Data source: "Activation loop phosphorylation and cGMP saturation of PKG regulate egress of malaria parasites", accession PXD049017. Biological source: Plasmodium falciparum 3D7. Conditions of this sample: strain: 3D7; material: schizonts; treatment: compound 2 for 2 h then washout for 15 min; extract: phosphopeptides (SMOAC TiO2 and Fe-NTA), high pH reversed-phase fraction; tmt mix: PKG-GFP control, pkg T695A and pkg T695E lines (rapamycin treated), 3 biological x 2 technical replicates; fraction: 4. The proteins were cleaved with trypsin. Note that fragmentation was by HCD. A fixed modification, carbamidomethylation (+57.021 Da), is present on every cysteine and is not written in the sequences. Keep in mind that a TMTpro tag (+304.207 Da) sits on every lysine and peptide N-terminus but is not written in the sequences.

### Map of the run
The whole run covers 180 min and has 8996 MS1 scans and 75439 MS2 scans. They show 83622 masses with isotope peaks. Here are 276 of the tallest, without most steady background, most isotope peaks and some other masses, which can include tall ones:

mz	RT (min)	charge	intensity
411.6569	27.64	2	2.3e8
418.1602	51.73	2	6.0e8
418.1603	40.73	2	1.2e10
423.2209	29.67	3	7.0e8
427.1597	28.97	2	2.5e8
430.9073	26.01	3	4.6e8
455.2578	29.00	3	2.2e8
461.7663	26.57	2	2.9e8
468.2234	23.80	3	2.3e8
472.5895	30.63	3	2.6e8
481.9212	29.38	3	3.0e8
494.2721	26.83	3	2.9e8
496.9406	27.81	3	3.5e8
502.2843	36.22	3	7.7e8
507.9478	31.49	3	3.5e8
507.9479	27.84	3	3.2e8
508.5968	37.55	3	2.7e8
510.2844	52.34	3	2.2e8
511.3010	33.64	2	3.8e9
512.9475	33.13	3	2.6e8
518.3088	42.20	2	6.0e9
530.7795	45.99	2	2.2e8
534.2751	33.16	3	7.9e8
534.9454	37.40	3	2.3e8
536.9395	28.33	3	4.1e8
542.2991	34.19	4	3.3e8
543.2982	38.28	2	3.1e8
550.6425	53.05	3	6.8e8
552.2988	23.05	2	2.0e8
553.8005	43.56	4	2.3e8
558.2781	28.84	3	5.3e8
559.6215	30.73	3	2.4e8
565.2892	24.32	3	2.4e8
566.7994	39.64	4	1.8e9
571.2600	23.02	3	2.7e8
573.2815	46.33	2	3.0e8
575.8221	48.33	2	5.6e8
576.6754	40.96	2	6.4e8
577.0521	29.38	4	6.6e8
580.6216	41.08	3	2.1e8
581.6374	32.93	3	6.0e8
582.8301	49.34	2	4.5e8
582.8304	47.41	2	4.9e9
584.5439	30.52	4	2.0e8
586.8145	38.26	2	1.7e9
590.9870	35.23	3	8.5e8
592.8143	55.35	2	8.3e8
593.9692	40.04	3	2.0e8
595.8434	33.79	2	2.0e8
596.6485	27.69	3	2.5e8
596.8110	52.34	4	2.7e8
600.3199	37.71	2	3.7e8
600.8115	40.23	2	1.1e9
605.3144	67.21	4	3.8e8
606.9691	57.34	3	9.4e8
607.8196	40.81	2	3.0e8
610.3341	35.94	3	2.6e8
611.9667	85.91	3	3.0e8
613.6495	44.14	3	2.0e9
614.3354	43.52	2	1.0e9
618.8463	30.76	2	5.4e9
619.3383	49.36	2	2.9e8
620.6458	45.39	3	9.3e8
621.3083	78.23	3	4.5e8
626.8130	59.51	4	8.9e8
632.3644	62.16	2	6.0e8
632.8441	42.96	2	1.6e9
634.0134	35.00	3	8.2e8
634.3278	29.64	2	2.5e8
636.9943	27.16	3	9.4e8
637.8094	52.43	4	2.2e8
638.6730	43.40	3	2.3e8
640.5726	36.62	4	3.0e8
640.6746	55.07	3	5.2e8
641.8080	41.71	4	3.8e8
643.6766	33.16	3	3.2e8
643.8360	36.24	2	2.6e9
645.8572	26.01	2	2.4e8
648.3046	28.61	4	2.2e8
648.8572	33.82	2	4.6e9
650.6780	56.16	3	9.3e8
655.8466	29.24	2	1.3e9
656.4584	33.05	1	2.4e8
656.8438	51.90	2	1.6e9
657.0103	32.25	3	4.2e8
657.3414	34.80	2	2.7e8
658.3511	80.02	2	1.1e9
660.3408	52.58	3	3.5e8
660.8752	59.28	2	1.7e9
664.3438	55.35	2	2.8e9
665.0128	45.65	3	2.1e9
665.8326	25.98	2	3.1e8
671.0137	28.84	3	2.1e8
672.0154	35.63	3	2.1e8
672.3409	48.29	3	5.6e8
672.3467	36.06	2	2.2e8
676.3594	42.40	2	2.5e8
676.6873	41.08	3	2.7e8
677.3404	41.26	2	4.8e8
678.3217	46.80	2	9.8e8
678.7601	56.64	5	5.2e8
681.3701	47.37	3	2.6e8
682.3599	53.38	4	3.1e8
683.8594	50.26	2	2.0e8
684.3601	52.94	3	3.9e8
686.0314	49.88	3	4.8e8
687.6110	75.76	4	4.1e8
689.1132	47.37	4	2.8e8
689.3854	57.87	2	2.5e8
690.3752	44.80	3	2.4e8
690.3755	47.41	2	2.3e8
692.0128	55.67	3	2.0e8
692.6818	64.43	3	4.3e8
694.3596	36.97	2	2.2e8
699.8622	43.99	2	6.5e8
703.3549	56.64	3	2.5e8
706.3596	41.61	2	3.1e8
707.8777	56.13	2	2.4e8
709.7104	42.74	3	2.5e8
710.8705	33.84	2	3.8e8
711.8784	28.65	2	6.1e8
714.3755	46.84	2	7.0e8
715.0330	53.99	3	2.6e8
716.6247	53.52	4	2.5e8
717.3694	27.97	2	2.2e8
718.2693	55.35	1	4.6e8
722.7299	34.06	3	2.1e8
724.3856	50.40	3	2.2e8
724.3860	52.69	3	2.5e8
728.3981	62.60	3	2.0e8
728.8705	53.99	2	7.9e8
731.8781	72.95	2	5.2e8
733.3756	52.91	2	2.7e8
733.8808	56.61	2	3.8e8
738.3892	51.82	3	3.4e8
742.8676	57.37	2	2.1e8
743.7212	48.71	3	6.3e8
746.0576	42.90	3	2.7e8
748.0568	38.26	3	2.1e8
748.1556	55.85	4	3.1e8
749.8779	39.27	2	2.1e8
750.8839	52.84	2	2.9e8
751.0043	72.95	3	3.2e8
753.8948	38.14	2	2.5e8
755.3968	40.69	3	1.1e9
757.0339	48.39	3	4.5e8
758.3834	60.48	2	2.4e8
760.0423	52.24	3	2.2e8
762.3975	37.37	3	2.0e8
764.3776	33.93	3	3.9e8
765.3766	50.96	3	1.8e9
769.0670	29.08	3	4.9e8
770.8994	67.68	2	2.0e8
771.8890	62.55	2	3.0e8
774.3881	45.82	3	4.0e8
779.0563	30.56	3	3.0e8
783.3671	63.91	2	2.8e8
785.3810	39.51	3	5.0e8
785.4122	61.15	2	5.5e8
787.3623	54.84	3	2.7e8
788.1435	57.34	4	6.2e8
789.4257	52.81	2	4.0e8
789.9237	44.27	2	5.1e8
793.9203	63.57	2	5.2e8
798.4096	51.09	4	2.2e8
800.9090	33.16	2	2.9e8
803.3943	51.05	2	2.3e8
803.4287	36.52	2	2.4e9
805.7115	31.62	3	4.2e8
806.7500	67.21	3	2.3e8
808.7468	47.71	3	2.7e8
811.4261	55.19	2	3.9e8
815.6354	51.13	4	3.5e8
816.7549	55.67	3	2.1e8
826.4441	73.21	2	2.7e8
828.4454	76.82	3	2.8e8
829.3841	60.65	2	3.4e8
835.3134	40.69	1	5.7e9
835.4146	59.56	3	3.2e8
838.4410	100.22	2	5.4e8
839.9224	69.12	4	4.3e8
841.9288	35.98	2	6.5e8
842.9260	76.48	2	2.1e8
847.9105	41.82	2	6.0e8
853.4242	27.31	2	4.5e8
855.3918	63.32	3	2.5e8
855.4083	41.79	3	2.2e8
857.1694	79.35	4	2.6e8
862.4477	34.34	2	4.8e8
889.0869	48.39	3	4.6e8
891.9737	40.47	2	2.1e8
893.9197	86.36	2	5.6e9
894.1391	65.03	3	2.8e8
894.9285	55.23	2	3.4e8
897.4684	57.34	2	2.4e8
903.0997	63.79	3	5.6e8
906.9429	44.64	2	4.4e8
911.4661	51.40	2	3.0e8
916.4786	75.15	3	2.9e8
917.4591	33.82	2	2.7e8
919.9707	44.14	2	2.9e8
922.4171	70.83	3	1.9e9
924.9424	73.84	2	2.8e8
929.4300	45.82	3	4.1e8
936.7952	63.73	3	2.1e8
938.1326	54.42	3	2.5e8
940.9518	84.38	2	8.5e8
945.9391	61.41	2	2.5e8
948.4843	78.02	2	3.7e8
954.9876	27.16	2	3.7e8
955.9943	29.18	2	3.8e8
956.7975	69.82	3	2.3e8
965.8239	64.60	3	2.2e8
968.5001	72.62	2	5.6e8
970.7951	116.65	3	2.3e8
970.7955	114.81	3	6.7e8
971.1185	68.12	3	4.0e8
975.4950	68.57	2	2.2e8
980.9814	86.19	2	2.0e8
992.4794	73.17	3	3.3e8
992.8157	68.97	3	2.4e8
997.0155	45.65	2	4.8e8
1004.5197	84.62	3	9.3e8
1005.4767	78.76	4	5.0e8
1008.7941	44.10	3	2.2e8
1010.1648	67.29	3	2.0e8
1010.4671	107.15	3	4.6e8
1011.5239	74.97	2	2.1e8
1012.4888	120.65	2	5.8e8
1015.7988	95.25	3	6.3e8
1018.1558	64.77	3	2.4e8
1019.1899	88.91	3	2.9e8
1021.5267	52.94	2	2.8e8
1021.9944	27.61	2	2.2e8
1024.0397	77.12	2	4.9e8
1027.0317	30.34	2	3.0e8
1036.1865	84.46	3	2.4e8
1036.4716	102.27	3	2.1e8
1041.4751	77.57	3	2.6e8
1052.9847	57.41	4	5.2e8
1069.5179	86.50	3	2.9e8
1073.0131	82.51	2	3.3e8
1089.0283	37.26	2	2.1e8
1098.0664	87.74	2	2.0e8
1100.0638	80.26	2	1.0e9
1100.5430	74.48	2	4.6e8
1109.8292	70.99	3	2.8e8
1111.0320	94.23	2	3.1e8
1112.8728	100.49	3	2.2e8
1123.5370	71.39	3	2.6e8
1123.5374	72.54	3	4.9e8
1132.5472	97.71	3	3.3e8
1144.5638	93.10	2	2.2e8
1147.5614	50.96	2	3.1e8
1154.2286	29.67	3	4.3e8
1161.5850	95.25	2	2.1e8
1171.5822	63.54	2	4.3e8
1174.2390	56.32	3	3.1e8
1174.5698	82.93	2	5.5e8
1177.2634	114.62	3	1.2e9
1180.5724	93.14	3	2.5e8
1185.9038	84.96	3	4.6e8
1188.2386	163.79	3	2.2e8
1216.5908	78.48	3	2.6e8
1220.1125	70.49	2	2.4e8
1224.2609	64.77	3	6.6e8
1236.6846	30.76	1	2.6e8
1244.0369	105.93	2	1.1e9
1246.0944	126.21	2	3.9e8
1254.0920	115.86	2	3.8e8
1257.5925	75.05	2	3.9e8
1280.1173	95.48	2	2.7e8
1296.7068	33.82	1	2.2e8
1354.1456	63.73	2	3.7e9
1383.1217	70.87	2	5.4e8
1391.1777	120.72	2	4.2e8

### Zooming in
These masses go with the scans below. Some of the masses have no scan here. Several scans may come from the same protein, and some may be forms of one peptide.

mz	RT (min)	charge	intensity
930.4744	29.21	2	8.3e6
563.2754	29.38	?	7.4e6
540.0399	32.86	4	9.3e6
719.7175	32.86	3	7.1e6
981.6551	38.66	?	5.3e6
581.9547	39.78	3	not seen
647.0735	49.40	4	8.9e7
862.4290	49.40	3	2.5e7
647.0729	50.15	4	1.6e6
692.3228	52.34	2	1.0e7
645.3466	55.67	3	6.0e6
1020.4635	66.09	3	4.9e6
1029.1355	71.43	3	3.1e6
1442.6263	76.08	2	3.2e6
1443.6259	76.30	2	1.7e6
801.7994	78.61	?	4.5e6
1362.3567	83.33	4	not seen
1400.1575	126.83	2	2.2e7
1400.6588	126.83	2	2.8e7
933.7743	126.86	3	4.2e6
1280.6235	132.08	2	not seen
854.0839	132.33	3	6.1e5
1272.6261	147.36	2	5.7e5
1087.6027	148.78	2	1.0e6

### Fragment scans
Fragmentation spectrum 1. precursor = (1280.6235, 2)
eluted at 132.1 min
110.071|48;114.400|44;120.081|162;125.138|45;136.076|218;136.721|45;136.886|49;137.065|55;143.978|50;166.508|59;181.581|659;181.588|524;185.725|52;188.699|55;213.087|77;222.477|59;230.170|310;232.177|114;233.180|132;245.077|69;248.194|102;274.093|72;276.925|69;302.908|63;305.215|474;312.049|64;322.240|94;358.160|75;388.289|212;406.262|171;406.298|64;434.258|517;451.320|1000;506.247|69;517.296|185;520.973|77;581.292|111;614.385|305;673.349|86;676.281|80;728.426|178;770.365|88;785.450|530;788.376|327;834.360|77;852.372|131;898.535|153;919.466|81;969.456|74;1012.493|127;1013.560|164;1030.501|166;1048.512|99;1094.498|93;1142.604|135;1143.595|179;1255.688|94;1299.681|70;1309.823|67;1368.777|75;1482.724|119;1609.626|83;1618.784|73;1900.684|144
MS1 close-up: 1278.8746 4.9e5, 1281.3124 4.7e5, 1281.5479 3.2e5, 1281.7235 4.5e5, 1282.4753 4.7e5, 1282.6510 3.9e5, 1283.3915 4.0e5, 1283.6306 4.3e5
Fragment assignments: 451.32 y1+ +K | 614.39 y2+ +Y | 728.43 y3+ +N | 785.45 y4+ +G | 898.54 y5+ +I | 1013.56 y6+ +D | 1142.60 y7+ +E | 1255.69 y8+ +I | 1368.78 y9+ +I | 434.26 b1+ +E | 581.29 b2+ +M[Oxidation] | 517.30 b2-CH4SO+ | 852.37 b5-H3PO4+ | 1094.50 b7-H3PO4+ | 406.26 a1+ | 358.16 int. DIE | 136.08 Imm-Y | 305.22 intact tag
Proposed sequence: EM[Oxidation]SS[Phospho]DIEIIEDIGNYK - 70%; else EM[Oxidation]S[Phospho]SDIEIIEDIGNYK - 25%

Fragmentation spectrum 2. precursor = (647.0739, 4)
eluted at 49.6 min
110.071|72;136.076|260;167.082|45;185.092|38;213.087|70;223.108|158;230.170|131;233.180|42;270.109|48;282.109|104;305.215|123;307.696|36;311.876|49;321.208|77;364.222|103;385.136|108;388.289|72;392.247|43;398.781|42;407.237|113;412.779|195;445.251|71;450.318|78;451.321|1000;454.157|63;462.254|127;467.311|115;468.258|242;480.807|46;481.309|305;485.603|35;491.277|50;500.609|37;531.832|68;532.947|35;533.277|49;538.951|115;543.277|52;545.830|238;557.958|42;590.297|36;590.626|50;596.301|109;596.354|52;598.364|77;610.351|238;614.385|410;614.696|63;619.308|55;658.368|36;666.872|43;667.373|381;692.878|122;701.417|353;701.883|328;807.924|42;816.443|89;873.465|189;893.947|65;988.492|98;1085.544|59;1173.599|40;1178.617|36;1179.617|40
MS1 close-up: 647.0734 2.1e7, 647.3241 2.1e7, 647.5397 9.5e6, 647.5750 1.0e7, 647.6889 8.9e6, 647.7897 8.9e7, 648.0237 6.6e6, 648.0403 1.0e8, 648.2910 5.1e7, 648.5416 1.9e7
Fragment assignments: 451.32 y1+ +K | 614.39 y2+ +Y | 307.70 y2++ | 701.42 y3+ +S | 816.44 y4+ +D | 873.47 y5+ +G | 988.49 y6+ +D | 1085.54 y7+ +P | 543.28 y7++ | 392.25 b1+ +S | 412.78 b2++ +K | 481.31 b3++ +H | 321.21 b3+++ | 545.83 b4++ +E | 364.22 b4+++ | 610.35 b5++ +E | 407.24 b5+++ | 667.37 b6++ +N | 445.25 b6+++ | 658.37 b6-H2O++ | 701.88 b7-H3PO4++ | 807.92 b9-H3PO4++ | 893.95 b11-H3PO4++ | 185.09 int. PD-CO | 213.09 int. PD | 270.11 int. PDG | 385.14 int. PDGD | 110.07 Imm-H | 136.08 Imm-Y | 305.22 intact tag
Proposed sequence: SKHEENS[Phospho]PDGDSYK - 99%

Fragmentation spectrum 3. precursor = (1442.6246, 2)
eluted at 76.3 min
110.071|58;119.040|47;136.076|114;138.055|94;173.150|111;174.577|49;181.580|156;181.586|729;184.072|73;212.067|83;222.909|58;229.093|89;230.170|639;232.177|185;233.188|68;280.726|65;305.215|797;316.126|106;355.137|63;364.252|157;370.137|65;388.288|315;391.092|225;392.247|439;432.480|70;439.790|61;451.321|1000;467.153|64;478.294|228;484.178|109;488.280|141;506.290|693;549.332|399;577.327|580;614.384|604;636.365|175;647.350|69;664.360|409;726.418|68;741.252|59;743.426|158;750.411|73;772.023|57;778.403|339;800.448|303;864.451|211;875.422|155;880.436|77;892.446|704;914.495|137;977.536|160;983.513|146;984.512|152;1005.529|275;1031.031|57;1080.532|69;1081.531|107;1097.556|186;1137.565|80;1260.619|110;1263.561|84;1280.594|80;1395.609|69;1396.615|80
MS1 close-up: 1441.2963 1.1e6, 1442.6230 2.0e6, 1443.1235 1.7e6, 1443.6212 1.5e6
Fragment assignments: 451.32 y1+ +K | 614.38 y2+ +Y | 743.43 y3+ +E | 800.45 y4+ +G | 914.50 y5+ +N | 392.25 b1+ +S | 506.29 b2+ +N | 577.33 b3+ +A | 664.36 b4+ +S | 778.40 b5+ +N | 892.45 b6+ +N | 1005.53 b7+ +I | 1280.59 b9+ +CD | 1395.61 b10+ +D | 983.51 y6-H3PO4+ | 1097.56 y7-H3PO4+ | 1260.62 y8-H3PO4+ | 488.28 b2-H2O+ | 875.42 b6-NH3+ | 1263.56 b9-NH3+ | 364.25 a1+ | 478.29 a2+ | 549.33 a3+ | 636.37 a4+ | 750.41 a5+ | 864.45 a6+ | 977.54 a7+ | 229.09 int. NN | 316.13 int. SNN | 391.09 int. CDD | 136.08 Imm-Y | 305.22 intact tag | 984.51 y6-H3PO4+ isotope | 1396.62 b10+ isotope
Proposed sequence: SNASNNICDDMYNS[Phospho]NGEYK - 99%

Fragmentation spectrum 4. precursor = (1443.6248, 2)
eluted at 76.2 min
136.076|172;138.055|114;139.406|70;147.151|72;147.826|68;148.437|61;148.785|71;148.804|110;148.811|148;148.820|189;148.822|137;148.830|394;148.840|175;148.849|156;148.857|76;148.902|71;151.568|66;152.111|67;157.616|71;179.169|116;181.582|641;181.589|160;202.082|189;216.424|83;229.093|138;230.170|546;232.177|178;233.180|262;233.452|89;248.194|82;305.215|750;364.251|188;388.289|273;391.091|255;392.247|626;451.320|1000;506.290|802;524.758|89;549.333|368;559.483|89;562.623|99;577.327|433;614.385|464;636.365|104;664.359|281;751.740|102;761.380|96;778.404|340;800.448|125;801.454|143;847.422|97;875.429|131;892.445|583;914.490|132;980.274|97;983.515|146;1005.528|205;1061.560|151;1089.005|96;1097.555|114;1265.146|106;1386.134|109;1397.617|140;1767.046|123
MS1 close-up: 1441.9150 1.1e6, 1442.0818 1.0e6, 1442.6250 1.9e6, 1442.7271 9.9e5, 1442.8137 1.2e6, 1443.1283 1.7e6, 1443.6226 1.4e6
Fragment assignments: 451.32 y1+ +K | 614.39 y2+ +Y | 800.45 y4+ +GE | 914.49 y5+ +N | 392.25 b1+ +S | 506.29 b2+ +N | 577.33 b3+ +A | 664.36 b4+ +S | 778.40 b5+ +N | 892.45 b6+ +N | 1005.53 b7+ +I | 983.52 y6-H3PO4+ | 1097.56 y7-H3PO4+ | 761.38 b5-NH3+ | 364.25 a1+ | 549.33 a3+ | 636.37 a4+ | 202.08 int. SN | 229.09 int. NN | 391.09 int. CDD | 136.08 Imm-Y | 305.22 intact tag | 801.45 y4+ isotope
Proposed sequence: SNASNNICDDMYNS[Phospho]NGEYK picked at isotope +2 - 98%

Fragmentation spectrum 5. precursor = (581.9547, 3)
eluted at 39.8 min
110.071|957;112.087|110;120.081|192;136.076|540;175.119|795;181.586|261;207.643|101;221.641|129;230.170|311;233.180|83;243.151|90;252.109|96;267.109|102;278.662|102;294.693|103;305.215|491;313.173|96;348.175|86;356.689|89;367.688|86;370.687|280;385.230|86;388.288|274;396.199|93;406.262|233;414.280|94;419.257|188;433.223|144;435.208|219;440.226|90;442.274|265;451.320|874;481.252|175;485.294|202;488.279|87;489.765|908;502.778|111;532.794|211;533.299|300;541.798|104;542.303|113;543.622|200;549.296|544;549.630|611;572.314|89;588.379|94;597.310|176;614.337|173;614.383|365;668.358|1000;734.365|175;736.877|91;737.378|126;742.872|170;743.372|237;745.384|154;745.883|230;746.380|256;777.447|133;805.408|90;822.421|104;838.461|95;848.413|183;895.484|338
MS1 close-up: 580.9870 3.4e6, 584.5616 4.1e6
Fragment assignments: 175.12 y1+ +R | 406.26 b1+ +T | 668.36 b3+ +FD | 838.46 b5+ +LG | 895.48 b6+ +G | 385.23 y3-NH3+ | 485.29 y4-H3PO4+ | 243.15 y4-H3PO4++ | 614.34 y5-H3PO4+ | 433.22 y8-H3PO4++ | 489.77 y9-H3PO4++ | 549.30 prec-H3PO4+++ | 252.11 int. GGH | 110.07 Imm-H | 112.09 Imm-R-NH3 | 120.08 Imm-F | 305.22 intact tag | 549.63 prec-H3PO4+++ isotope
Proposed sequence: TFDLGGHET[Phospho]ARR - 99%

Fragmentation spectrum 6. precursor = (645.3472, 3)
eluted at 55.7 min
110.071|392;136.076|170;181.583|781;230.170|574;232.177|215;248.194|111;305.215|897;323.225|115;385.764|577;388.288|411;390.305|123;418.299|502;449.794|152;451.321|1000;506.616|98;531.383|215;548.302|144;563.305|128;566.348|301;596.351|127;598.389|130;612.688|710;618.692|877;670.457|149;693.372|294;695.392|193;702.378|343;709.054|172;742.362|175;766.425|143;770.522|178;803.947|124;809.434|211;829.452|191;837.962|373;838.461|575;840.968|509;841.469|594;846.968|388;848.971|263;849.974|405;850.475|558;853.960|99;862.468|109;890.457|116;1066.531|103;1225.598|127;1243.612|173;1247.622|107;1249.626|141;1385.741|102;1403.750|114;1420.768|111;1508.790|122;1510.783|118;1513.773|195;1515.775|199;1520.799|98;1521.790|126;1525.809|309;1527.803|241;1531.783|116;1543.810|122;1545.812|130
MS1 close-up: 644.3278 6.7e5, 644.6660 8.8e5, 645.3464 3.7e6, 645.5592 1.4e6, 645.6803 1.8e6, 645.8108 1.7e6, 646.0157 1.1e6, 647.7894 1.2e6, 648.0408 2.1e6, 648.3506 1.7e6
Fragment assignments: 451.32 y1+ +K | 566.35 y2+ +D | 695.39 y3+ +E | 809.43 y4+ +N | 1066.53 y6+ +QE | 418.30 b1+ +I | 531.38 b2+ +L | 563.31 b6++ | 742.36 b9++ +NED | 670.46 b3-NH3+ | 770.52 b4-H3PO4+ | 385.76 b4-H3PO4++ | 449.79 b5-H3PO4++ | 1385.74 b9-H3PO4+ | 693.37 b9-H3PO4++ | 390.31 a1+ | 612.69 prec-H3PO4+++ | 305.22 intact tag
Proposed sequence: ILRT[Phospho]QENEDK - 99%

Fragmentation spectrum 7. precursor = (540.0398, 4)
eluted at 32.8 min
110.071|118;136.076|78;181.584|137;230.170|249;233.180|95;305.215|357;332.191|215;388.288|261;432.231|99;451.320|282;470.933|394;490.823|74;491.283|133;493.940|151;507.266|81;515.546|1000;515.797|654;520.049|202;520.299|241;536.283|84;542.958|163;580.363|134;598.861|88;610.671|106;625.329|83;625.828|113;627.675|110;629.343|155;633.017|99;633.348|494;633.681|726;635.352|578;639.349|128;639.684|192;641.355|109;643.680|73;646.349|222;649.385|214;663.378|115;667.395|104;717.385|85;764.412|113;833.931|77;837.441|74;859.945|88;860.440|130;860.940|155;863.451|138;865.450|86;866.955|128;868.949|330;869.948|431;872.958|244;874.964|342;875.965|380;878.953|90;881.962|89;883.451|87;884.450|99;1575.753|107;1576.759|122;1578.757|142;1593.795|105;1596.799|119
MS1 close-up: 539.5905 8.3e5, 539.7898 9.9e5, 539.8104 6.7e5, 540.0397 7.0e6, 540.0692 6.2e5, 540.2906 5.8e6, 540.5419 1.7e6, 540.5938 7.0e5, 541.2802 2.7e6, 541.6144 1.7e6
Fragment assignments: 451.32 y1+ +K | 580.36 y2+ +E | 883.45 y9++ | 663.38 b3+ +SRD | 332.19 b3++ | 863.45 b5+ +AE | 432.23 b5++ | 470.93 b7+++ +KD | 649.39 y3-H3PO4+ | 764.41 y4-H3PO4+ | 598.86 y5-H3PO4++ | 646.35 b3-NH3+ | 717.39 b4-NH3+ | 515.55 prec-H3PO4++++ | 305.22 intact tag | 515.80 prec-H3PO4++++ isotope
Proposed sequence: SRDAEKDS[Phospho]EK - 99%

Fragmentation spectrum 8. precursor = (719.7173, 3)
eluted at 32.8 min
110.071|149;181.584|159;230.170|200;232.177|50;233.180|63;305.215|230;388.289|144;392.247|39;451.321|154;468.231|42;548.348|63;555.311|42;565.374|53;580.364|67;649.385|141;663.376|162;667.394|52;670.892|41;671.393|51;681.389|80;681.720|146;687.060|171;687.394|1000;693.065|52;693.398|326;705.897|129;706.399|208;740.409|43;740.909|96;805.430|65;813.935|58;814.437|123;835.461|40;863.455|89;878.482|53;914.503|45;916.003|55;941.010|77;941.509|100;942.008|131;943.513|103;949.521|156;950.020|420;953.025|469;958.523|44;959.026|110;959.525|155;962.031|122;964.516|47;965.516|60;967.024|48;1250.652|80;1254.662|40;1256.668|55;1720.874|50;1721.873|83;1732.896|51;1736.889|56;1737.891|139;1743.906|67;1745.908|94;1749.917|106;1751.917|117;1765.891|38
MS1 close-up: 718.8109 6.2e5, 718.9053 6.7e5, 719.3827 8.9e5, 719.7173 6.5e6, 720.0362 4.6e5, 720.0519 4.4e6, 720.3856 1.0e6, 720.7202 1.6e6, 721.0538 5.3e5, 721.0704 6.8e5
Same neutral mass as scan 7, at another charge and at about the same time. Recurring here: that scan's b3+, b5+, y1+ and y2+.
Fragment assignments: 451.32 y1+ +K | 580.36 y2+ +E | 1765.89 y9+ | 392.25 b1+ +S | 548.35 b2+ +R | 663.38 b3+ +D | 863.46 b5+ +AE | 705.90 b7++ +KD | 649.39 y3-H3PO4+ | 740.41 b8-H3PO4++ | 835.46 a5+ | 687.06 prec-H3PO4+++ | 305.22 intact tag | 706.40 b7++ isotope
Proposed sequence: SRDAEKDS[Phospho]EK - 90%

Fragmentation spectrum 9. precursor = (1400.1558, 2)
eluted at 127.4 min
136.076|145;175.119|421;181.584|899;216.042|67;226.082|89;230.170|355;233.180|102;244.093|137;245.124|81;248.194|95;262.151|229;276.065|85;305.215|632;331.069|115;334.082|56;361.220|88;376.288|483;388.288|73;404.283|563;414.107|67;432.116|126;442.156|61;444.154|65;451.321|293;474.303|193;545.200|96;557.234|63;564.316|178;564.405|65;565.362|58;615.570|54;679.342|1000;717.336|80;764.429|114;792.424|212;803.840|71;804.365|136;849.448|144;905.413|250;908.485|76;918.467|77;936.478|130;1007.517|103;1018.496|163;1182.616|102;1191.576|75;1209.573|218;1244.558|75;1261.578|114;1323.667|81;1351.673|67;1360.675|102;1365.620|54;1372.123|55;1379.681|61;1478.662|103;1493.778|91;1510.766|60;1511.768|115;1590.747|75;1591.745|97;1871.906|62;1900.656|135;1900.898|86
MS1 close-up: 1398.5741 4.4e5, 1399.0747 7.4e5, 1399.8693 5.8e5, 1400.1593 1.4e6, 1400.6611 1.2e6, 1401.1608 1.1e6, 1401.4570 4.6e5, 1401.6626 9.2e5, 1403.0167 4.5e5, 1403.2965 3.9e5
Fragment assignments: 175.12 y1+ +R | 262.15 y2+ +S | 361.22 y3+ +V | 474.30 y4+ +L | 717.34 y5+ +Y[Phospho] | 804.37 y6+ +S | 905.41 y7+ +T | 1018.50 y8+ +I | 1261.58 y10+ +NE | 1590.75 y13+ +ISE | 404.28 b1+ +V | 564.32 b2+ +C | 679.34 b3+ +D | 792.42 b4+ +L | 849.45 b5+ +G | 936.48 b6+ +S | 1007.52 b7+ +A | 1209.57 b9+ +SD | 245.12 y2-NH3+ | 1244.56 y10-NH3+ | 918.47 b6-H2O+ | 1191.58 b9-H2O+ | 376.29 a1+ | 764.43 a4+ | 908.49 a6+ | 226.08 int. EN-H2O | 244.09 int. EN | 276.07 int. CD | 331.07 int. SY[Phospho] | 414.11 int. TSY[Phospho]-H2O | 432.12 int. TSY[Phospho] | 444.15 int. SY[Phospho]L | 545.20 int. ITSY[Phospho] | 136.08 Imm-Y | 216.04 Imm-Y(ph) | 305.22 intact tag | 1591.75 y13+ isotope
Proposed sequence: VCDLGSASDISENEITSY[Phospho]LVSR - 99%

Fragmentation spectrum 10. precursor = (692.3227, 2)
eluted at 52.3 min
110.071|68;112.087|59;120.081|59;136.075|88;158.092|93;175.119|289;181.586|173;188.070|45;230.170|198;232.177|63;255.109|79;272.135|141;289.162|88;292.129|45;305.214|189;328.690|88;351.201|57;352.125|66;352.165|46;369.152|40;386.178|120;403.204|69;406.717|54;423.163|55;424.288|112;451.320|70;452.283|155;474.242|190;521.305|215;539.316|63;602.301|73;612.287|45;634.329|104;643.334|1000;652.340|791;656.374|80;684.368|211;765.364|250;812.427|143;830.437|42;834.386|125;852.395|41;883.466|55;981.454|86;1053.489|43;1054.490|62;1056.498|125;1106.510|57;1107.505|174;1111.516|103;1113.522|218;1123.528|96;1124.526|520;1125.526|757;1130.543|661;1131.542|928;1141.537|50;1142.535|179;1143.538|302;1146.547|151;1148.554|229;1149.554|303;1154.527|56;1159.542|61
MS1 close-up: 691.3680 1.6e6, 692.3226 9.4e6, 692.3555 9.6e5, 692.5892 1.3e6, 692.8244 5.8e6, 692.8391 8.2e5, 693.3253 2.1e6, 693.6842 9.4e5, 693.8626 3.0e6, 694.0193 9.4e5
Fragment assignments: 175.12 y1+ +R | 289.16 y2+ +N | 403.20 y3+ +N | 474.24 y4+ +A | 602.30 y5+ +Q | 765.36 y6+ +Y | 452.28 b1+ +F | 158.09 y1-NH3+ | 272.14 y2-NH3+ | 386.18 y3-NH3+ | 834.39 y7-H3PO4+ | 521.31 b2-H3PO4+ | 684.37 b3-H3PO4+ | 812.43 b4-H3PO4+ | 883.47 b5-H3PO4+ | 424.29 a1+ | 643.33 prec-H3PO4++ | 112.09 Imm-R-NH3 | 120.08 Imm-F | 136.08 Imm-Y | 305.21 intact tag
Proposed sequence: FS[Phospho]YQANNR - 99%

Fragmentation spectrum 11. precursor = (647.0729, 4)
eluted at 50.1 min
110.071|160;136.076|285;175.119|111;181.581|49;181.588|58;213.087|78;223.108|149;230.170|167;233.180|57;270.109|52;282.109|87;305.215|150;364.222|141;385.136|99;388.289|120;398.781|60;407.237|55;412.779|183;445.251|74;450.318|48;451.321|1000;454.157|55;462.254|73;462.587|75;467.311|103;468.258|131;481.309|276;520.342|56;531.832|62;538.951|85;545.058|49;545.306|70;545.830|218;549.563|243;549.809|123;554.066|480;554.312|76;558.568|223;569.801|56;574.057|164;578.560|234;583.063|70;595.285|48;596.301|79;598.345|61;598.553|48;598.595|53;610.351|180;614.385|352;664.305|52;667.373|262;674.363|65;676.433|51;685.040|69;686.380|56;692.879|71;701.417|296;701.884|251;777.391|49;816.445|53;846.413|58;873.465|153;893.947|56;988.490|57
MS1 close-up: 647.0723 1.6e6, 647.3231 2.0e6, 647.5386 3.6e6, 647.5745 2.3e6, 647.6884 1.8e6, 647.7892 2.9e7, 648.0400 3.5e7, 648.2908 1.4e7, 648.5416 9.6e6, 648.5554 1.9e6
The same precursor as scan 2. The peaks in common include scan 2's b6++, b6+++, y1+, y2+, y3+, y4+, y5+ and y6+.
Fragment assignments: 451.32 y1+ +K | 614.39 y2+ +Y | 701.42 y3+ +S | 816.45 y4+ +D | 873.47 y5+ +G | 988.49 y6+ +D | 412.78 b2++ +SK | 481.31 b3++ +H | 545.83 b4++ +E | 364.22 b4+++ | 610.35 b5++ +E | 407.24 b5+++ | 667.37 b6++ +N | 445.25 b6+++ | 701.88 b7-H3PO4++ | 893.95 b11-H3PO4++ | 213.09 int. PD | 270.11 int. PDG | 385.14 int. PDGD | 110.07 Imm-H | 136.08 Imm-Y | 305.22 intact tag
Proposed sequence: SKHEENS[Phospho]PDGDSYK - 99%

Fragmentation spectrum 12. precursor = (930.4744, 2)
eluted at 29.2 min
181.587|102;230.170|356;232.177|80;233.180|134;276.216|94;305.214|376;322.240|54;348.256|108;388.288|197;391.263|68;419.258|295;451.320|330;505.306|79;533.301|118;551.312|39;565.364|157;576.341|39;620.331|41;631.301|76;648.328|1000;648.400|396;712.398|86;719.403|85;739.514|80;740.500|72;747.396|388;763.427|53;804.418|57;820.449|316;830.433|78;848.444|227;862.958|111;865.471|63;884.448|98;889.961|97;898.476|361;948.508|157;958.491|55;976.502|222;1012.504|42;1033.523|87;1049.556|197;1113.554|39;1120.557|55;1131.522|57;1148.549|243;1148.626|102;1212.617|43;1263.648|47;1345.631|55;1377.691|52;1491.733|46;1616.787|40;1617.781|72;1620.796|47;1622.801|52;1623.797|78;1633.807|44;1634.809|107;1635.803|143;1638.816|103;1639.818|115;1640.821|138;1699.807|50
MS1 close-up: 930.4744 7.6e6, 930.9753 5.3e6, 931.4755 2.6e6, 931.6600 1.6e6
Fragment assignments: 451.32 y1+ +K | 565.36 y2+ +N | 712.40 y3+ +M[Oxidation] | 884.45 y5+ +GD | 1012.50 y6+ +Q | 1113.55 y7+ +T | 1212.62 y8+ +V | 419.26 b1+ +N | 533.30 b2+ +N | 648.33 b3+ +D | 747.40 b4+ +V | 848.44 b5+ +T | 976.50 b6+ +Q | 1033.52 b7+ +G | 1148.55 b8+ +D | 648.40 y3-CH4SO+ | 763.43 y4-CH4SO+ | 1049.56 y7-CH4SO+ | 1148.63 y8-CH4SO+ | 1263.65 y9-CH4SO+ | 1377.69 y10-CH4SO+ | 631.30 b3-NH3+ | 830.43 b5-H2O+ | 958.49 b6-H2O+ | 1131.52 b8-NH3+ | 1345.63 b10-CH4SO+ | 391.26 a1+ | 505.31 a2+ | 620.33 a3+ | 719.40 a4+ | 820.45 a5+ | 948.51 a6+ | 1120.56 a8+ | 898.48 prec-CH4SO++ | 305.21 intact tag
Proposed sequence: NNDVTQGDM[Oxidation]NK - 99%

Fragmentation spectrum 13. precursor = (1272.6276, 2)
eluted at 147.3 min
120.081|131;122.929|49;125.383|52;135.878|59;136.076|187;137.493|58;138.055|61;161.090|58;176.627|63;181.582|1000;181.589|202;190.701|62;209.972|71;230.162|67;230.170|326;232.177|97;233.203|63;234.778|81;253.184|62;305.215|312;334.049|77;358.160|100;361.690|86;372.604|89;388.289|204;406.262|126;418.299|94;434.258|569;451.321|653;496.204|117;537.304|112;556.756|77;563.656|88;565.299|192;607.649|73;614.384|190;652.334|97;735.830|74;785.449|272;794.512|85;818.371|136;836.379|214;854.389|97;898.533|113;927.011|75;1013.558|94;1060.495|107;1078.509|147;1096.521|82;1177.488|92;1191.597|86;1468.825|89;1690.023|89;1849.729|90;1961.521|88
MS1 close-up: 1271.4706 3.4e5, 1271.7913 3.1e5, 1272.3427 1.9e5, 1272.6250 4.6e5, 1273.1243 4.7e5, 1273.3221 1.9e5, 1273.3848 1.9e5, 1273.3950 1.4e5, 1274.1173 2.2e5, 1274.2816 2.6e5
Fragment assignments: 451.32 y1+ +K | 614.38 y2+ +Y | 785.45 y4+ +GN | 898.53 y5+ +I | 1013.56 y6+ +D | 434.26 b1+ +E | 565.30 b2+ +M | 652.33 b3+ +S | 836.38 b5-H3PO4+ | 1078.51 b7-H3PO4+ | 1191.60 b8-H3PO4+ | 406.26 a1+ | 537.30 a2+ | 358.16 int. DIE | 136.08 Imm-Y | 305.22 intact tag
Proposed sequence: EMSS[Phospho]DIEIIEDIGNYK - 95%

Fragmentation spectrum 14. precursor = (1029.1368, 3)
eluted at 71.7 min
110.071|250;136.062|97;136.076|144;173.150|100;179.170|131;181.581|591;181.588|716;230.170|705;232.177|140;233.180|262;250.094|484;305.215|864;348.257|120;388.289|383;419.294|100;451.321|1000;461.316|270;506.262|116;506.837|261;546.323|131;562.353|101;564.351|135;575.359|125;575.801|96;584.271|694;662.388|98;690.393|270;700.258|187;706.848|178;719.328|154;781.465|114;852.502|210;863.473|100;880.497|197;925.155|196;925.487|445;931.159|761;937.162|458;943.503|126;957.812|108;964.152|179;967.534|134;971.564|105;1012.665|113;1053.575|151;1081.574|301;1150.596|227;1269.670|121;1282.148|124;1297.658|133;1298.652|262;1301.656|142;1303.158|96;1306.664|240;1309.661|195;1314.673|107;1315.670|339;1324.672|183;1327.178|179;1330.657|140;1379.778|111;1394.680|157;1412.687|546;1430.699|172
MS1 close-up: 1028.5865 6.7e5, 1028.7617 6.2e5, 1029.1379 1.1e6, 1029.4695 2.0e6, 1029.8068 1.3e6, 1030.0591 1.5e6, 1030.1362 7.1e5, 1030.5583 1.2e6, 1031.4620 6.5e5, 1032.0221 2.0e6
Fragment assignments: 451.32 y1+ +K | 1012.67 y3+ +EK | 506.84 y3++ | 564.35 y4++ +D | 461.32 b1+ +R | 575.36 b2+ +N | 662.39 b3+ +S | 880.50 b5+ +FA | 967.53 b6+ +S | 1081.57 b7+ +N | 863.47 b5-NH3+ | 1150.60 b8-H3PO4+ | 575.80 b8-H3PO4++ | 1297.66 b9-H3PO4+ | 1412.69 b10-H3PO4+ | 706.85 b10-H3PO4++ | 852.50 a5+ | 1053.58 a7+ | 305.22 intact tag
Proposed sequence: RNSFASNS[Phospho]FDS[Phospho]S[Phospho]NDEKK - 95%

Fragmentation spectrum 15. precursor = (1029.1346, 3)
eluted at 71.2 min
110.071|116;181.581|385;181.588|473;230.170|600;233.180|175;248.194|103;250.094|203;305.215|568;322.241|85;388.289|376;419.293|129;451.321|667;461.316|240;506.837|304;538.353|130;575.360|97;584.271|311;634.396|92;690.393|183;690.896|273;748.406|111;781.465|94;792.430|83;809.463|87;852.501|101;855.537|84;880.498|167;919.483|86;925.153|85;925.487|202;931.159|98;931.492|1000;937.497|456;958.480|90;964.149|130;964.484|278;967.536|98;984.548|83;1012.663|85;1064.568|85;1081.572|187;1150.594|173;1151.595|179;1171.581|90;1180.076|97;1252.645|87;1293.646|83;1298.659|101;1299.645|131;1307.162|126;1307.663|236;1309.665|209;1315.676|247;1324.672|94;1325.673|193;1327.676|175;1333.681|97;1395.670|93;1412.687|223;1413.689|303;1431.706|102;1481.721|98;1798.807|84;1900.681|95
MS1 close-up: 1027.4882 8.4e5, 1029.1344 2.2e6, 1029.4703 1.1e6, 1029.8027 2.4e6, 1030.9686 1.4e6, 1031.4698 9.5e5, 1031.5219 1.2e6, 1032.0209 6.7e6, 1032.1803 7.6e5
Fragment assignments: 451.32 y1+ +K | 1012.66 y3+ +EK | 506.84 y3++ | 461.32 b1+ +R | 575.36 b2+ +N | 809.46 b4+ +SF | 880.50 b5+ +A | 967.54 b6+ +S | 1081.57 b7+ +N | 792.43 b4-NH3+ | 1150.59 b8-H3PO4+ | 1412.69 b10-H3PO4+ | 634.40 a3+ | 781.47 a4+ | 852.50 a5+ | 305.22 intact tag | 1151.60 b8-H3PO4+ isotope | 1413.69 b10-H3PO4+ isotope
Proposed sequence: RNSFASNS[Phospho]FDS[Phospho]S[Phospho]NDEKK - 45%; else another sequence or form - 55%

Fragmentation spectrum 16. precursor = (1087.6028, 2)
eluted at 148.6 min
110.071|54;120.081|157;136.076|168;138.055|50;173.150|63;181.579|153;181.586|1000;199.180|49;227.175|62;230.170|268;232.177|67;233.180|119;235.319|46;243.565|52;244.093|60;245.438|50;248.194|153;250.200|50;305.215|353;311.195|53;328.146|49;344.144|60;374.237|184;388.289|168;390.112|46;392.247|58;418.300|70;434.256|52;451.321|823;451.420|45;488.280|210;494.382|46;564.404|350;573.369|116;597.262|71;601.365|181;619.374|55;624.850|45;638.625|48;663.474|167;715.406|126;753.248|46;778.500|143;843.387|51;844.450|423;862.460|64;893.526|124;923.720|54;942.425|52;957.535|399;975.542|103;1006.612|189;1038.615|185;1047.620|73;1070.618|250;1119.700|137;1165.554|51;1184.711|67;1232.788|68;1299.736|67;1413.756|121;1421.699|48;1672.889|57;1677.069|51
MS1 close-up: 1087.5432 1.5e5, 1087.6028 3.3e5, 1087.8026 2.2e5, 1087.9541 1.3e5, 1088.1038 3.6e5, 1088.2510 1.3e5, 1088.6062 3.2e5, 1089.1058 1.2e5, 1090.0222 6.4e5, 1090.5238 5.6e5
Fragment assignments: 451.32 y1+ +K | 564.40 y2+ +I | 663.47 y3+ +V | 778.50 y4+ +D | 893.53 y5+ +D | 1006.61 y6+ +I | 1119.70 y7+ +I | 1232.79 y8+ +I | 942.43 b5+ | 488.28 b2-H3PO4+ | 601.37 b3-H3PO4+ | 715.41 b4-H3PO4+ | 844.45 b5-H3PO4+ | 957.54 b6-H3PO4+ | 1070.62 b7-H3PO4+ | 1413.76 b10-H3PO4+ | 1038.62 prec-H3PO4++ | 199.18 int. II-CO | 227.18 int. II | 244.09 int. NE | 344.14 int. IDD | 305.22 intact tag
Proposed sequence: S[Phospho]NINEIIIDDVIK - 99%

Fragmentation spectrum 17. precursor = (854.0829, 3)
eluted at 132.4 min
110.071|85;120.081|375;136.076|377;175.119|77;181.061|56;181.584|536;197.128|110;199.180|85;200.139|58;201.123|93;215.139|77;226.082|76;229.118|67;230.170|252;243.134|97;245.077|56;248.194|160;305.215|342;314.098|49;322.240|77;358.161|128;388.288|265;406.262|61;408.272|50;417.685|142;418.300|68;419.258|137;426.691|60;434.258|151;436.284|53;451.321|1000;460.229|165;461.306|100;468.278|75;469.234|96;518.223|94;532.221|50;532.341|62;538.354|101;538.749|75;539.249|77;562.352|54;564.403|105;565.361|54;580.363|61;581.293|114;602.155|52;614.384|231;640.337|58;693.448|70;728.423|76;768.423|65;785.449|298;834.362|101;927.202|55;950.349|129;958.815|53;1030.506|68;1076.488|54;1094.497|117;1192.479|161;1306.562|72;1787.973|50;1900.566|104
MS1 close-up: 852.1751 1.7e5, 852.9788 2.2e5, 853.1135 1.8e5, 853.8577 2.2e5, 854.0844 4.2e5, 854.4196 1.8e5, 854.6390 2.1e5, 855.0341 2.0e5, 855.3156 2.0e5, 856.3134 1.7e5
Compared with scan 13, this peptide measures about 15.99 Da heavier. The peaks in common include that scan's b1+, y1+, y2+ and y4+. Shifted by that mass: that scan's b2+ to 581.29.
Fragment assignments: 451.32 y1+ +K | 614.38 y2+ +Y | 728.42 y3+ +N | 785.45 y4+ +G | 434.26 b1+ +E | 581.29 b2+ +M[Oxidation] | 950.35 b5+ +S[Phospho]SD | 1192.48 b7+ +IE | 768.42 y4-NH3+ | 1094.50 b7-H3PO4+ | 406.26 a1+ | 358.16 int. DIE | 136.08 Imm-Y | 305.22 intact tag
Proposed sequence: EM[Oxidation]S[Phospho]SDIEIIEDIGNYK - 60%; else EM[Oxidation]SS[Phospho]DIEIIEDIGNYK - 40%

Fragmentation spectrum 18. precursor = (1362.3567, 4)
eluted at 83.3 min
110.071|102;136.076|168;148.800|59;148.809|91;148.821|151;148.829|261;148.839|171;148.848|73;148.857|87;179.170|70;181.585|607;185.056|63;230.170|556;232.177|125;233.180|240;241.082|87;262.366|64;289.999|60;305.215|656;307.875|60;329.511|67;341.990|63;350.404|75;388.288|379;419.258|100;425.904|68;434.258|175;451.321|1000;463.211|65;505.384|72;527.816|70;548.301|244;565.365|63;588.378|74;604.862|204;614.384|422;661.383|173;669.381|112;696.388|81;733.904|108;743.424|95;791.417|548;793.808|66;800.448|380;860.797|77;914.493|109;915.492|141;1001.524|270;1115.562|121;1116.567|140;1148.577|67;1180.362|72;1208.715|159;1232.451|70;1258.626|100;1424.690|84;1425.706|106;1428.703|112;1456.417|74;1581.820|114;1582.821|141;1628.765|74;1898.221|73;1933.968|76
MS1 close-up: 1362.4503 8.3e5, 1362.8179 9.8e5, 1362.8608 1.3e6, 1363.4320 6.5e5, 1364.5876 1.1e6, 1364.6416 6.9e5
Fragment assignments: 451.32 y1+ +K | 614.38 y2+ +Y | 743.42 y3+ +E | 800.45 y4+ +G | 914.49 y5+ +N | 1001.52 y6+ +S | 1115.56 y7+ +N | 434.26 b1+ +E | 548.30 b2+ +N | 661.38 b3+ +I | 1208.72 b5+ +KD | 604.86 b5++ | 669.38 b6++ +E | 733.90 b7++ +E | 1581.82 b8+ +D | 791.42 b8++ | 1425.71 b16++ | 136.08 Imm-Y | 305.22 intact tag | 915.49 y5+ isotope | 1116.57 y7+ isotope | 1582.82 b8+ isotope
Proposed sequence: ENIKDEEDPEAET[Phospho]NDKSNAS[Phospho]NNICDDM[Oxidation]YNSNGEYK picked at isotope +1 - 20%; else ENIKDEEDPEAET[Phospho]NDKS[Phospho]NASNNICDDM[Oxidation]YNSNGEYK picked at isotope +1 - 20%; else ENIKDEEDPEAETNDKS[Phospho]NAS[Phospho]NNICDDM[Oxidation]YNSNGEYK picked at isotope +1 - 20%; else ENIKDEEDPEAET[Phospho]NDKSNASNNICDDM[Oxidation]Y[Phospho]NSNGEYK picked at isotope +1 - 5%; else another sequence or form - 35%

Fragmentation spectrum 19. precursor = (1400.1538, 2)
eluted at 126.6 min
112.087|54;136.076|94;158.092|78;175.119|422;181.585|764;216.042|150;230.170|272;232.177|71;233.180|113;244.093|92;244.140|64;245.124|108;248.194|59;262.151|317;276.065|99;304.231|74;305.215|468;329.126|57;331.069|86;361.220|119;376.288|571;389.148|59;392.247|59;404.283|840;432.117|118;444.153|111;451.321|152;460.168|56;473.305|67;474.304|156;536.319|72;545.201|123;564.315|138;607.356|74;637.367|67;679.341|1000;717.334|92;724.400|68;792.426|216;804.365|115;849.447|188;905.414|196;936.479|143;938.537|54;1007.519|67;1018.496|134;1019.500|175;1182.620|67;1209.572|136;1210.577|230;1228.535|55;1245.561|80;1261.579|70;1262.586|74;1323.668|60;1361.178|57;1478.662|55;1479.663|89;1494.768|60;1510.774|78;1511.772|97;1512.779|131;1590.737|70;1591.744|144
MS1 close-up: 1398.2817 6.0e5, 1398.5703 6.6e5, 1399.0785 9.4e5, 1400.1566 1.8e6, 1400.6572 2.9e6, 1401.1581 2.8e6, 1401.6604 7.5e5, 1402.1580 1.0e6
The same precursor as scan 9. Shared peaks include scan 9's y3+, y4+, y5+, y6+, y7+, y8+, y10+ and y13+.
Fragment assignments: 175.12 y1+ +R | 262.15 y2+ +S | 361.22 y3+ +V | 474.30 y4+ +L | 717.33 y5+ +Y[Phospho] | 804.37 y6+ +S | 905.41 y7+ +T | 1018.50 y8+ +I | 1261.58 y10+ +NE | 1590.74 y13+ +ISE | 404.28 b1+ +V | 564.32 b2+ +C | 679.34 b3+ +D | 792.43 b4+ +L | 849.45 b5+ +G | 936.48 b6+ +S | 1007.52 b7+ +A | 1209.57 b9+ +SD | 158.09 y1-NH3+ | 244.14 y2-H2O+ | 245.12 y2-NH3+ | 376.29 a1+ | 536.32 a2+ | 244.09 int. EN | 276.07 int. CD | 331.07 int. SY[Phospho] | 389.15 int. CDL | 432.12 int. TSY[Phospho] | 444.15 int. SY[Phospho]L | 460.17 int. SENE | 545.20 int. ITSY[Phospho] | 112.09 Imm-R-NH3 | 136.08 Imm-Y | 216.04 Imm-Y(ph) | 305.22 intact tag | 1262.59 y10+ isotope
Proposed sequence: VCDLGSASDISENEITSY[Phospho]LVSR - 95%

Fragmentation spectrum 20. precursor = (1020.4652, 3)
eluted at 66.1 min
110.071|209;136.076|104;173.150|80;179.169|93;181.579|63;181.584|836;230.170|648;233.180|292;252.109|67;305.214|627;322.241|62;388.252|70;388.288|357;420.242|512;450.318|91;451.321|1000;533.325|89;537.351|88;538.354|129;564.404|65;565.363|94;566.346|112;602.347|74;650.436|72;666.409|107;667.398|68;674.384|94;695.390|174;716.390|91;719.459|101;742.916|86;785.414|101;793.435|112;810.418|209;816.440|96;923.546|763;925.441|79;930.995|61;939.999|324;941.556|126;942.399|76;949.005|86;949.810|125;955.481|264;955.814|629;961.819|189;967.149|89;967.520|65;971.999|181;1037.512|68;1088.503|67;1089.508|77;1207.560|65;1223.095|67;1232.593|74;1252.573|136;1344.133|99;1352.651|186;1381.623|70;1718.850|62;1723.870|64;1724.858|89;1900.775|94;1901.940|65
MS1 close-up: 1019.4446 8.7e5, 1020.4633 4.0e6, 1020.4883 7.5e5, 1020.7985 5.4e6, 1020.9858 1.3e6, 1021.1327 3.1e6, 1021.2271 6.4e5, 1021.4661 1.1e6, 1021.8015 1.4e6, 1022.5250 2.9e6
Fragment assignments: 451.32 y1+ +K | 566.35 y2+ +D | 695.39 y3+ +E | 810.42 y4+ +D | 925.44 y5+ +D | 1088.50 y6+ +Y | 420.24 b1+ +D | 533.33 b2+ +I | 602.35 b3-H3PO4+ | 716.39 b4-H3PO4+ | 110.07 Imm-H | 136.08 Imm-Y | 305.21 intact tag | 1089.51 y6+ isotope
Proposed sequence: DIS[Phospho]NS[Phospho]KEHEYYDDEDK - 70%; else DIS[Phospho]NSKEHEY[Phospho]YDDEDK - 20%; else DISNS[Phospho]KEHEY[Phospho]YDDEDK - 5%

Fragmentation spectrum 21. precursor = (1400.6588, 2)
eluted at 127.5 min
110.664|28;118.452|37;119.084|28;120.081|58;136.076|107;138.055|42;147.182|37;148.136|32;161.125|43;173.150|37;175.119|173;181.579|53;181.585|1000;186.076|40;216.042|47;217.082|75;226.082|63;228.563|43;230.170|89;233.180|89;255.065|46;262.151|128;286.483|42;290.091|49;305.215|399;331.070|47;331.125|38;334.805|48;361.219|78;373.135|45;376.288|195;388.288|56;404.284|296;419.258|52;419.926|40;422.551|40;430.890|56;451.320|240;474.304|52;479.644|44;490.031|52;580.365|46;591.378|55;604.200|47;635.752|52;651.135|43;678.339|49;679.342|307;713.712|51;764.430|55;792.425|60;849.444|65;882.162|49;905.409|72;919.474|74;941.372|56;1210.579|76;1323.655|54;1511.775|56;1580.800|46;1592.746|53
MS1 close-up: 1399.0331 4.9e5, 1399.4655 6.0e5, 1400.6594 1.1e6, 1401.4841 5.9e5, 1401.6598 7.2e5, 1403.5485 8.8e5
Fragment assignments: 175.12 y1+ +R | 262.15 y2+ +S | 361.22 y3+ +V | 474.30 y4+ +L | 905.41 y7+ +TSY[Phospho] | 404.28 b1+ +V | 679.34 b3+ +CD | 792.43 b4+ +L | 849.44 b5+ +G | 376.29 a1+ | 764.43 a4+ | 331.13 int. SEN | 373.14 int. ENE | 136.08 Imm-Y | 216.04 Imm-Y(ph) | 305.22 intact tag
Proposed sequence: VCDLGSASDISENEITSY[Phospho]LVSR picked at isotope +1 - 20%; else VCDLGSAS[Phospho]DISENEITSYLVSR picked at isotope +1 - 20%; else VCDLGS[Phospho]ASDISENEITSYLVSR picked at isotope +1 - 15%; else VCDLGSASDISENEITS[Phospho]YLVSR picked at isotope +1 - 15%; else another sequence or form - 30%

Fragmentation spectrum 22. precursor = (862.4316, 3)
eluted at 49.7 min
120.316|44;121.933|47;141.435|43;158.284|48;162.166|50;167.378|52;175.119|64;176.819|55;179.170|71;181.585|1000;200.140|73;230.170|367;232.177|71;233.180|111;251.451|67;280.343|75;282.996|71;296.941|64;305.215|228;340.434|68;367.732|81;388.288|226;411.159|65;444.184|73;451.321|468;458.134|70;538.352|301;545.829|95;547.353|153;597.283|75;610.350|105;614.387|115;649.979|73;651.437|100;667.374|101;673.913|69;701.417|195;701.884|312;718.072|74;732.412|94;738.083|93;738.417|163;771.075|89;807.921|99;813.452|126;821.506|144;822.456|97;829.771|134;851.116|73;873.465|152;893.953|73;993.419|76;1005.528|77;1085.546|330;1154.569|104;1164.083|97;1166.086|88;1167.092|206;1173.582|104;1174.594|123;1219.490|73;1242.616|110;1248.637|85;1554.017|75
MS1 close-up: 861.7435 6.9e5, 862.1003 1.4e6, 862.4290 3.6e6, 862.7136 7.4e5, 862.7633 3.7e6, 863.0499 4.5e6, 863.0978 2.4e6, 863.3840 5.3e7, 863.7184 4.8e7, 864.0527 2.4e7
The same neutral mass as scan 2, in a different charge state and at about the same time. The peaks in common include scan 2's b4++, b5++, b6++, y1+, y2+, y3+, y5+ and y7+.
Fragment assignments: 451.32 y1+ +K | 614.39 y2+ +Y | 701.42 y3+ +S | 873.47 y5+ +GD | 1085.55 y7+ +PD | 545.83 b4++ | 610.35 b5++ +E | 667.37 b6++ +N | 1154.57 y8-H3PO4+ | 701.88 b7-H3PO4++ | 807.92 b9-H3PO4++ | 893.95 b11-H3PO4++ | 829.77 prec-H3PO4+++ | 305.22 intact tag
Proposed sequence: SKHEENS[Phospho]PDGDSYK - 99%

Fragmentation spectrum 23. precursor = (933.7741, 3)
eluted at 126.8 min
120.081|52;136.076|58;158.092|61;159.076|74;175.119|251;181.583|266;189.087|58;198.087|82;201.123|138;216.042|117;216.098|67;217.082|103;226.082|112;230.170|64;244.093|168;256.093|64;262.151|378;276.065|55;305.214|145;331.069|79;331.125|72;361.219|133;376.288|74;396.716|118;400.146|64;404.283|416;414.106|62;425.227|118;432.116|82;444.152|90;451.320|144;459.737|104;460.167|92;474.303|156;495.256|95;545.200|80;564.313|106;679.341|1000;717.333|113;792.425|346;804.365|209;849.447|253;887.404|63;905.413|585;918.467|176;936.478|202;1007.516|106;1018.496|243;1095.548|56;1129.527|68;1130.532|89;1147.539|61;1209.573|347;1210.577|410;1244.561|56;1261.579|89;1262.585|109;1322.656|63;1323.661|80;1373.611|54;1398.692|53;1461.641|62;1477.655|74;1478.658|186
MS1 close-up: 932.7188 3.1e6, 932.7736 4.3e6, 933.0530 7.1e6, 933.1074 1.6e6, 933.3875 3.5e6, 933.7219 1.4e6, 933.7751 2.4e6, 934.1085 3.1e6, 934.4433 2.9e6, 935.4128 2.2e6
Same neutral mass as scan 9, at another charge. Recurring here: scan 9's y2+, y3+, y4+, y5+, y6+, y7+, y8+ and y10+.
Fragment assignments: 175.12 y1+ +R | 262.15 y2+ +S | 361.22 y3+ +V | 474.30 y4+ +L | 717.33 y5+ +Y[Phospho] | 804.37 y6+ +S | 905.41 y7+ +T | 1018.50 y8+ +I | 1147.54 y9+ +E | 1261.58 y10+ +N | 1477.66 y12+ +SE | 404.28 b1+ +V | 564.31 b2+ +C | 679.34 b3+ +D | 792.43 b4+ +L | 849.45 b5+ +G | 936.48 b6+ +S | 1007.52 b7+ +A | 1209.57 b9+ +SD | 1322.66 b10+ +I | 158.09 y1-NH3+ | 887.40 y7-H2O+ | 1129.53 y9-H2O+ | 1244.56 y10-NH3+ | 918.47 b6-H2O+ | 376.29 a1+ | 159.08 int. SA | 189.09 int. TS | 198.09 int. GSA-H2O | 201.12 int. IS | 216.10 int. GSA | 217.08 int. SE | 226.08 int. EN-H2O | 244.09 int. EN | 276.07 int. CD | 331.07 int. SY[Phospho] | 331.13 int. SEN | 414.11 int. TSY[Phospho]-H2O | 432.12 int. TSY[Phospho] | 444.15 int. SY[Phospho]L | 460.17 int. SENE | 545.20 int. ITSY[Phospho] | 136.08 Imm-Y | 216.04 Imm-Y(ph) | 305.21 intact tag | 1130.53 y9-H2O+ isotope | 1210.58 b9+ isotope | 1262.59 y10+ isotope | 1323.66 b10+ isotope
Proposed sequence: VCDLGSASDISENEITSY[Phospho]LVSR - 99%

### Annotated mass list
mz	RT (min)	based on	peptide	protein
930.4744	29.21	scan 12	NNDVTQGDM[Oxidation]NK	FoP domain-containing protein, putative (C0H4F1)
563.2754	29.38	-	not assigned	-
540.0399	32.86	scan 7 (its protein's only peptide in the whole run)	SRDAEKDS[Phospho]EK	ATPase, putative (Q8IIN7) (rests on one peptide)
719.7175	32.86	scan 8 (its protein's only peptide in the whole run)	SRDAEKDS[Phospho]EK	ATPase, putative (Q8IIN7) (rests on one peptide)
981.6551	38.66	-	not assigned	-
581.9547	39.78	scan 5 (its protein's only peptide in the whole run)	TFDLGGHET[Phospho]ARR	Small GTP-binding protein sar1 (Q8I1S0) (rests on one peptide)
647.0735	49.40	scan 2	SKHEENS[Phospho]PDGDSYK	non-specific serine/threonine protein kinase (Q8IIL5)
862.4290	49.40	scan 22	SKHEENS[Phospho]PDGDSYK	non-specific serine/threonine protein kinase (Q8IIL5)
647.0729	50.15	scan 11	SKHEENS[Phospho]PDGDSYK	non-specific serine/threonine protein kinase (Q8IIL5)
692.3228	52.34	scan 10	FS[Phospho]YQANNR	FoP domain-containing protein, putative (C0H4F1)
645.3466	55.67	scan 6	ILRT[Phospho]QENEDK	non-specific serine/threonine protein kinase (Q8IIL5)
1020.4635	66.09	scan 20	DIS[Phospho]NS[Phospho]KEHEYYDDEDK (site uncertain)	Pre-mRNA-processing factor 40, putative (A0A5K1K8A8)
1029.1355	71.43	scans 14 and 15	RNSFASNS[Phospho]FDS[Phospho]S[Phospho]NDEKK	non-specific serine/threonine protein kinase (Q8IIL5)
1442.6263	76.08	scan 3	SNASNNICDDMYNS[Phospho]NGEYK	Pre-mRNA-processing factor 40, putative (A0A5K1K8A8)
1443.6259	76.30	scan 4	SNASNNICDDMYNS[Phospho]NGEYK picked at isotope +2	Pre-mRNA-processing factor 40, putative (A0A5K1K8A8)
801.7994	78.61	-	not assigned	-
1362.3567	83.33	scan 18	ENIKDEEDPEAET[Phospho]NDKSNAS[Phospho]NNICDDM[Oxidation]YNSNGEYK picked at isotope +1 (only a guess)	Pre-mRNA-processing factor 40, putative (A0A5K1K8A8), if the peptide is right
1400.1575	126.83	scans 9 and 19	VCDLGSASDISENEITSY[Phospho]LVSR	non-specific serine/threonine protein kinase (Q8IIL5)
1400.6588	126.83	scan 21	VCDLGSASDISENEITSY[Phospho]LVSR picked at isotope +1 (only a guess)	non-specific serine/threonine protein kinase (Q8IIL5), if the peptide is right
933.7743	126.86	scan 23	VCDLGSASDISENEITSY[Phospho]LVSR	non-specific serine/threonine protein kinase (Q8IIL5)
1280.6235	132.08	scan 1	EM[Oxidation]SS[Phospho]DIEIIEDIGNYK (site uncertain)	DNA repair protein RAD5, putative (Q8IDQ5)
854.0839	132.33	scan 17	EM[Oxidation]S[Phospho]SDIEIIEDIGNYK (site uncertain)	DNA repair protein RAD5, putative (Q8IDQ5)
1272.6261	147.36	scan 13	EMSS[Phospho]DIEIIEDIGNYK	DNA repair protein RAD5, putative (Q8IDQ5)
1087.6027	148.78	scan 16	S[Phospho]NINEIIIDDVIK	DNA repair protein RAD5, putative (Q8IDQ5)

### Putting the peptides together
- Scans 1, 13, 16 and 17: 2 peptides of DNA repair protein RAD5, putative (PF3D7_1343400, Q8IDQ5). These scans cover residues 66-81 and 496-508 of its 1452 residues.
- Scans 2, 6, 9, 11, 14, 19, 22 and 23: 4 peptides of non-specific serine/threonine protein kinase (PF3D7_1114700, Q8IIL5). These scans cover residues 6-22, 32-45, 106-115 and 509-530 of its 699 residues. Scans 15 and 21 may belong here too.
- Scans 3, 4 and 20: 2 peptides of Pre-mRNA-processing factor 40, putative (PF3D7_1316500, A0A5K1K8A8). These scans cover residues 370-388 and 859-874 of its 906 residues. Scan 18 may belong here too.
- Scans 10 and 12: 2 peptides of FoP domain-containing protein, putative (PF3D7_0519700, C0H4F1). These scans cover residues 28-35 and 175-185 of its 192 residues.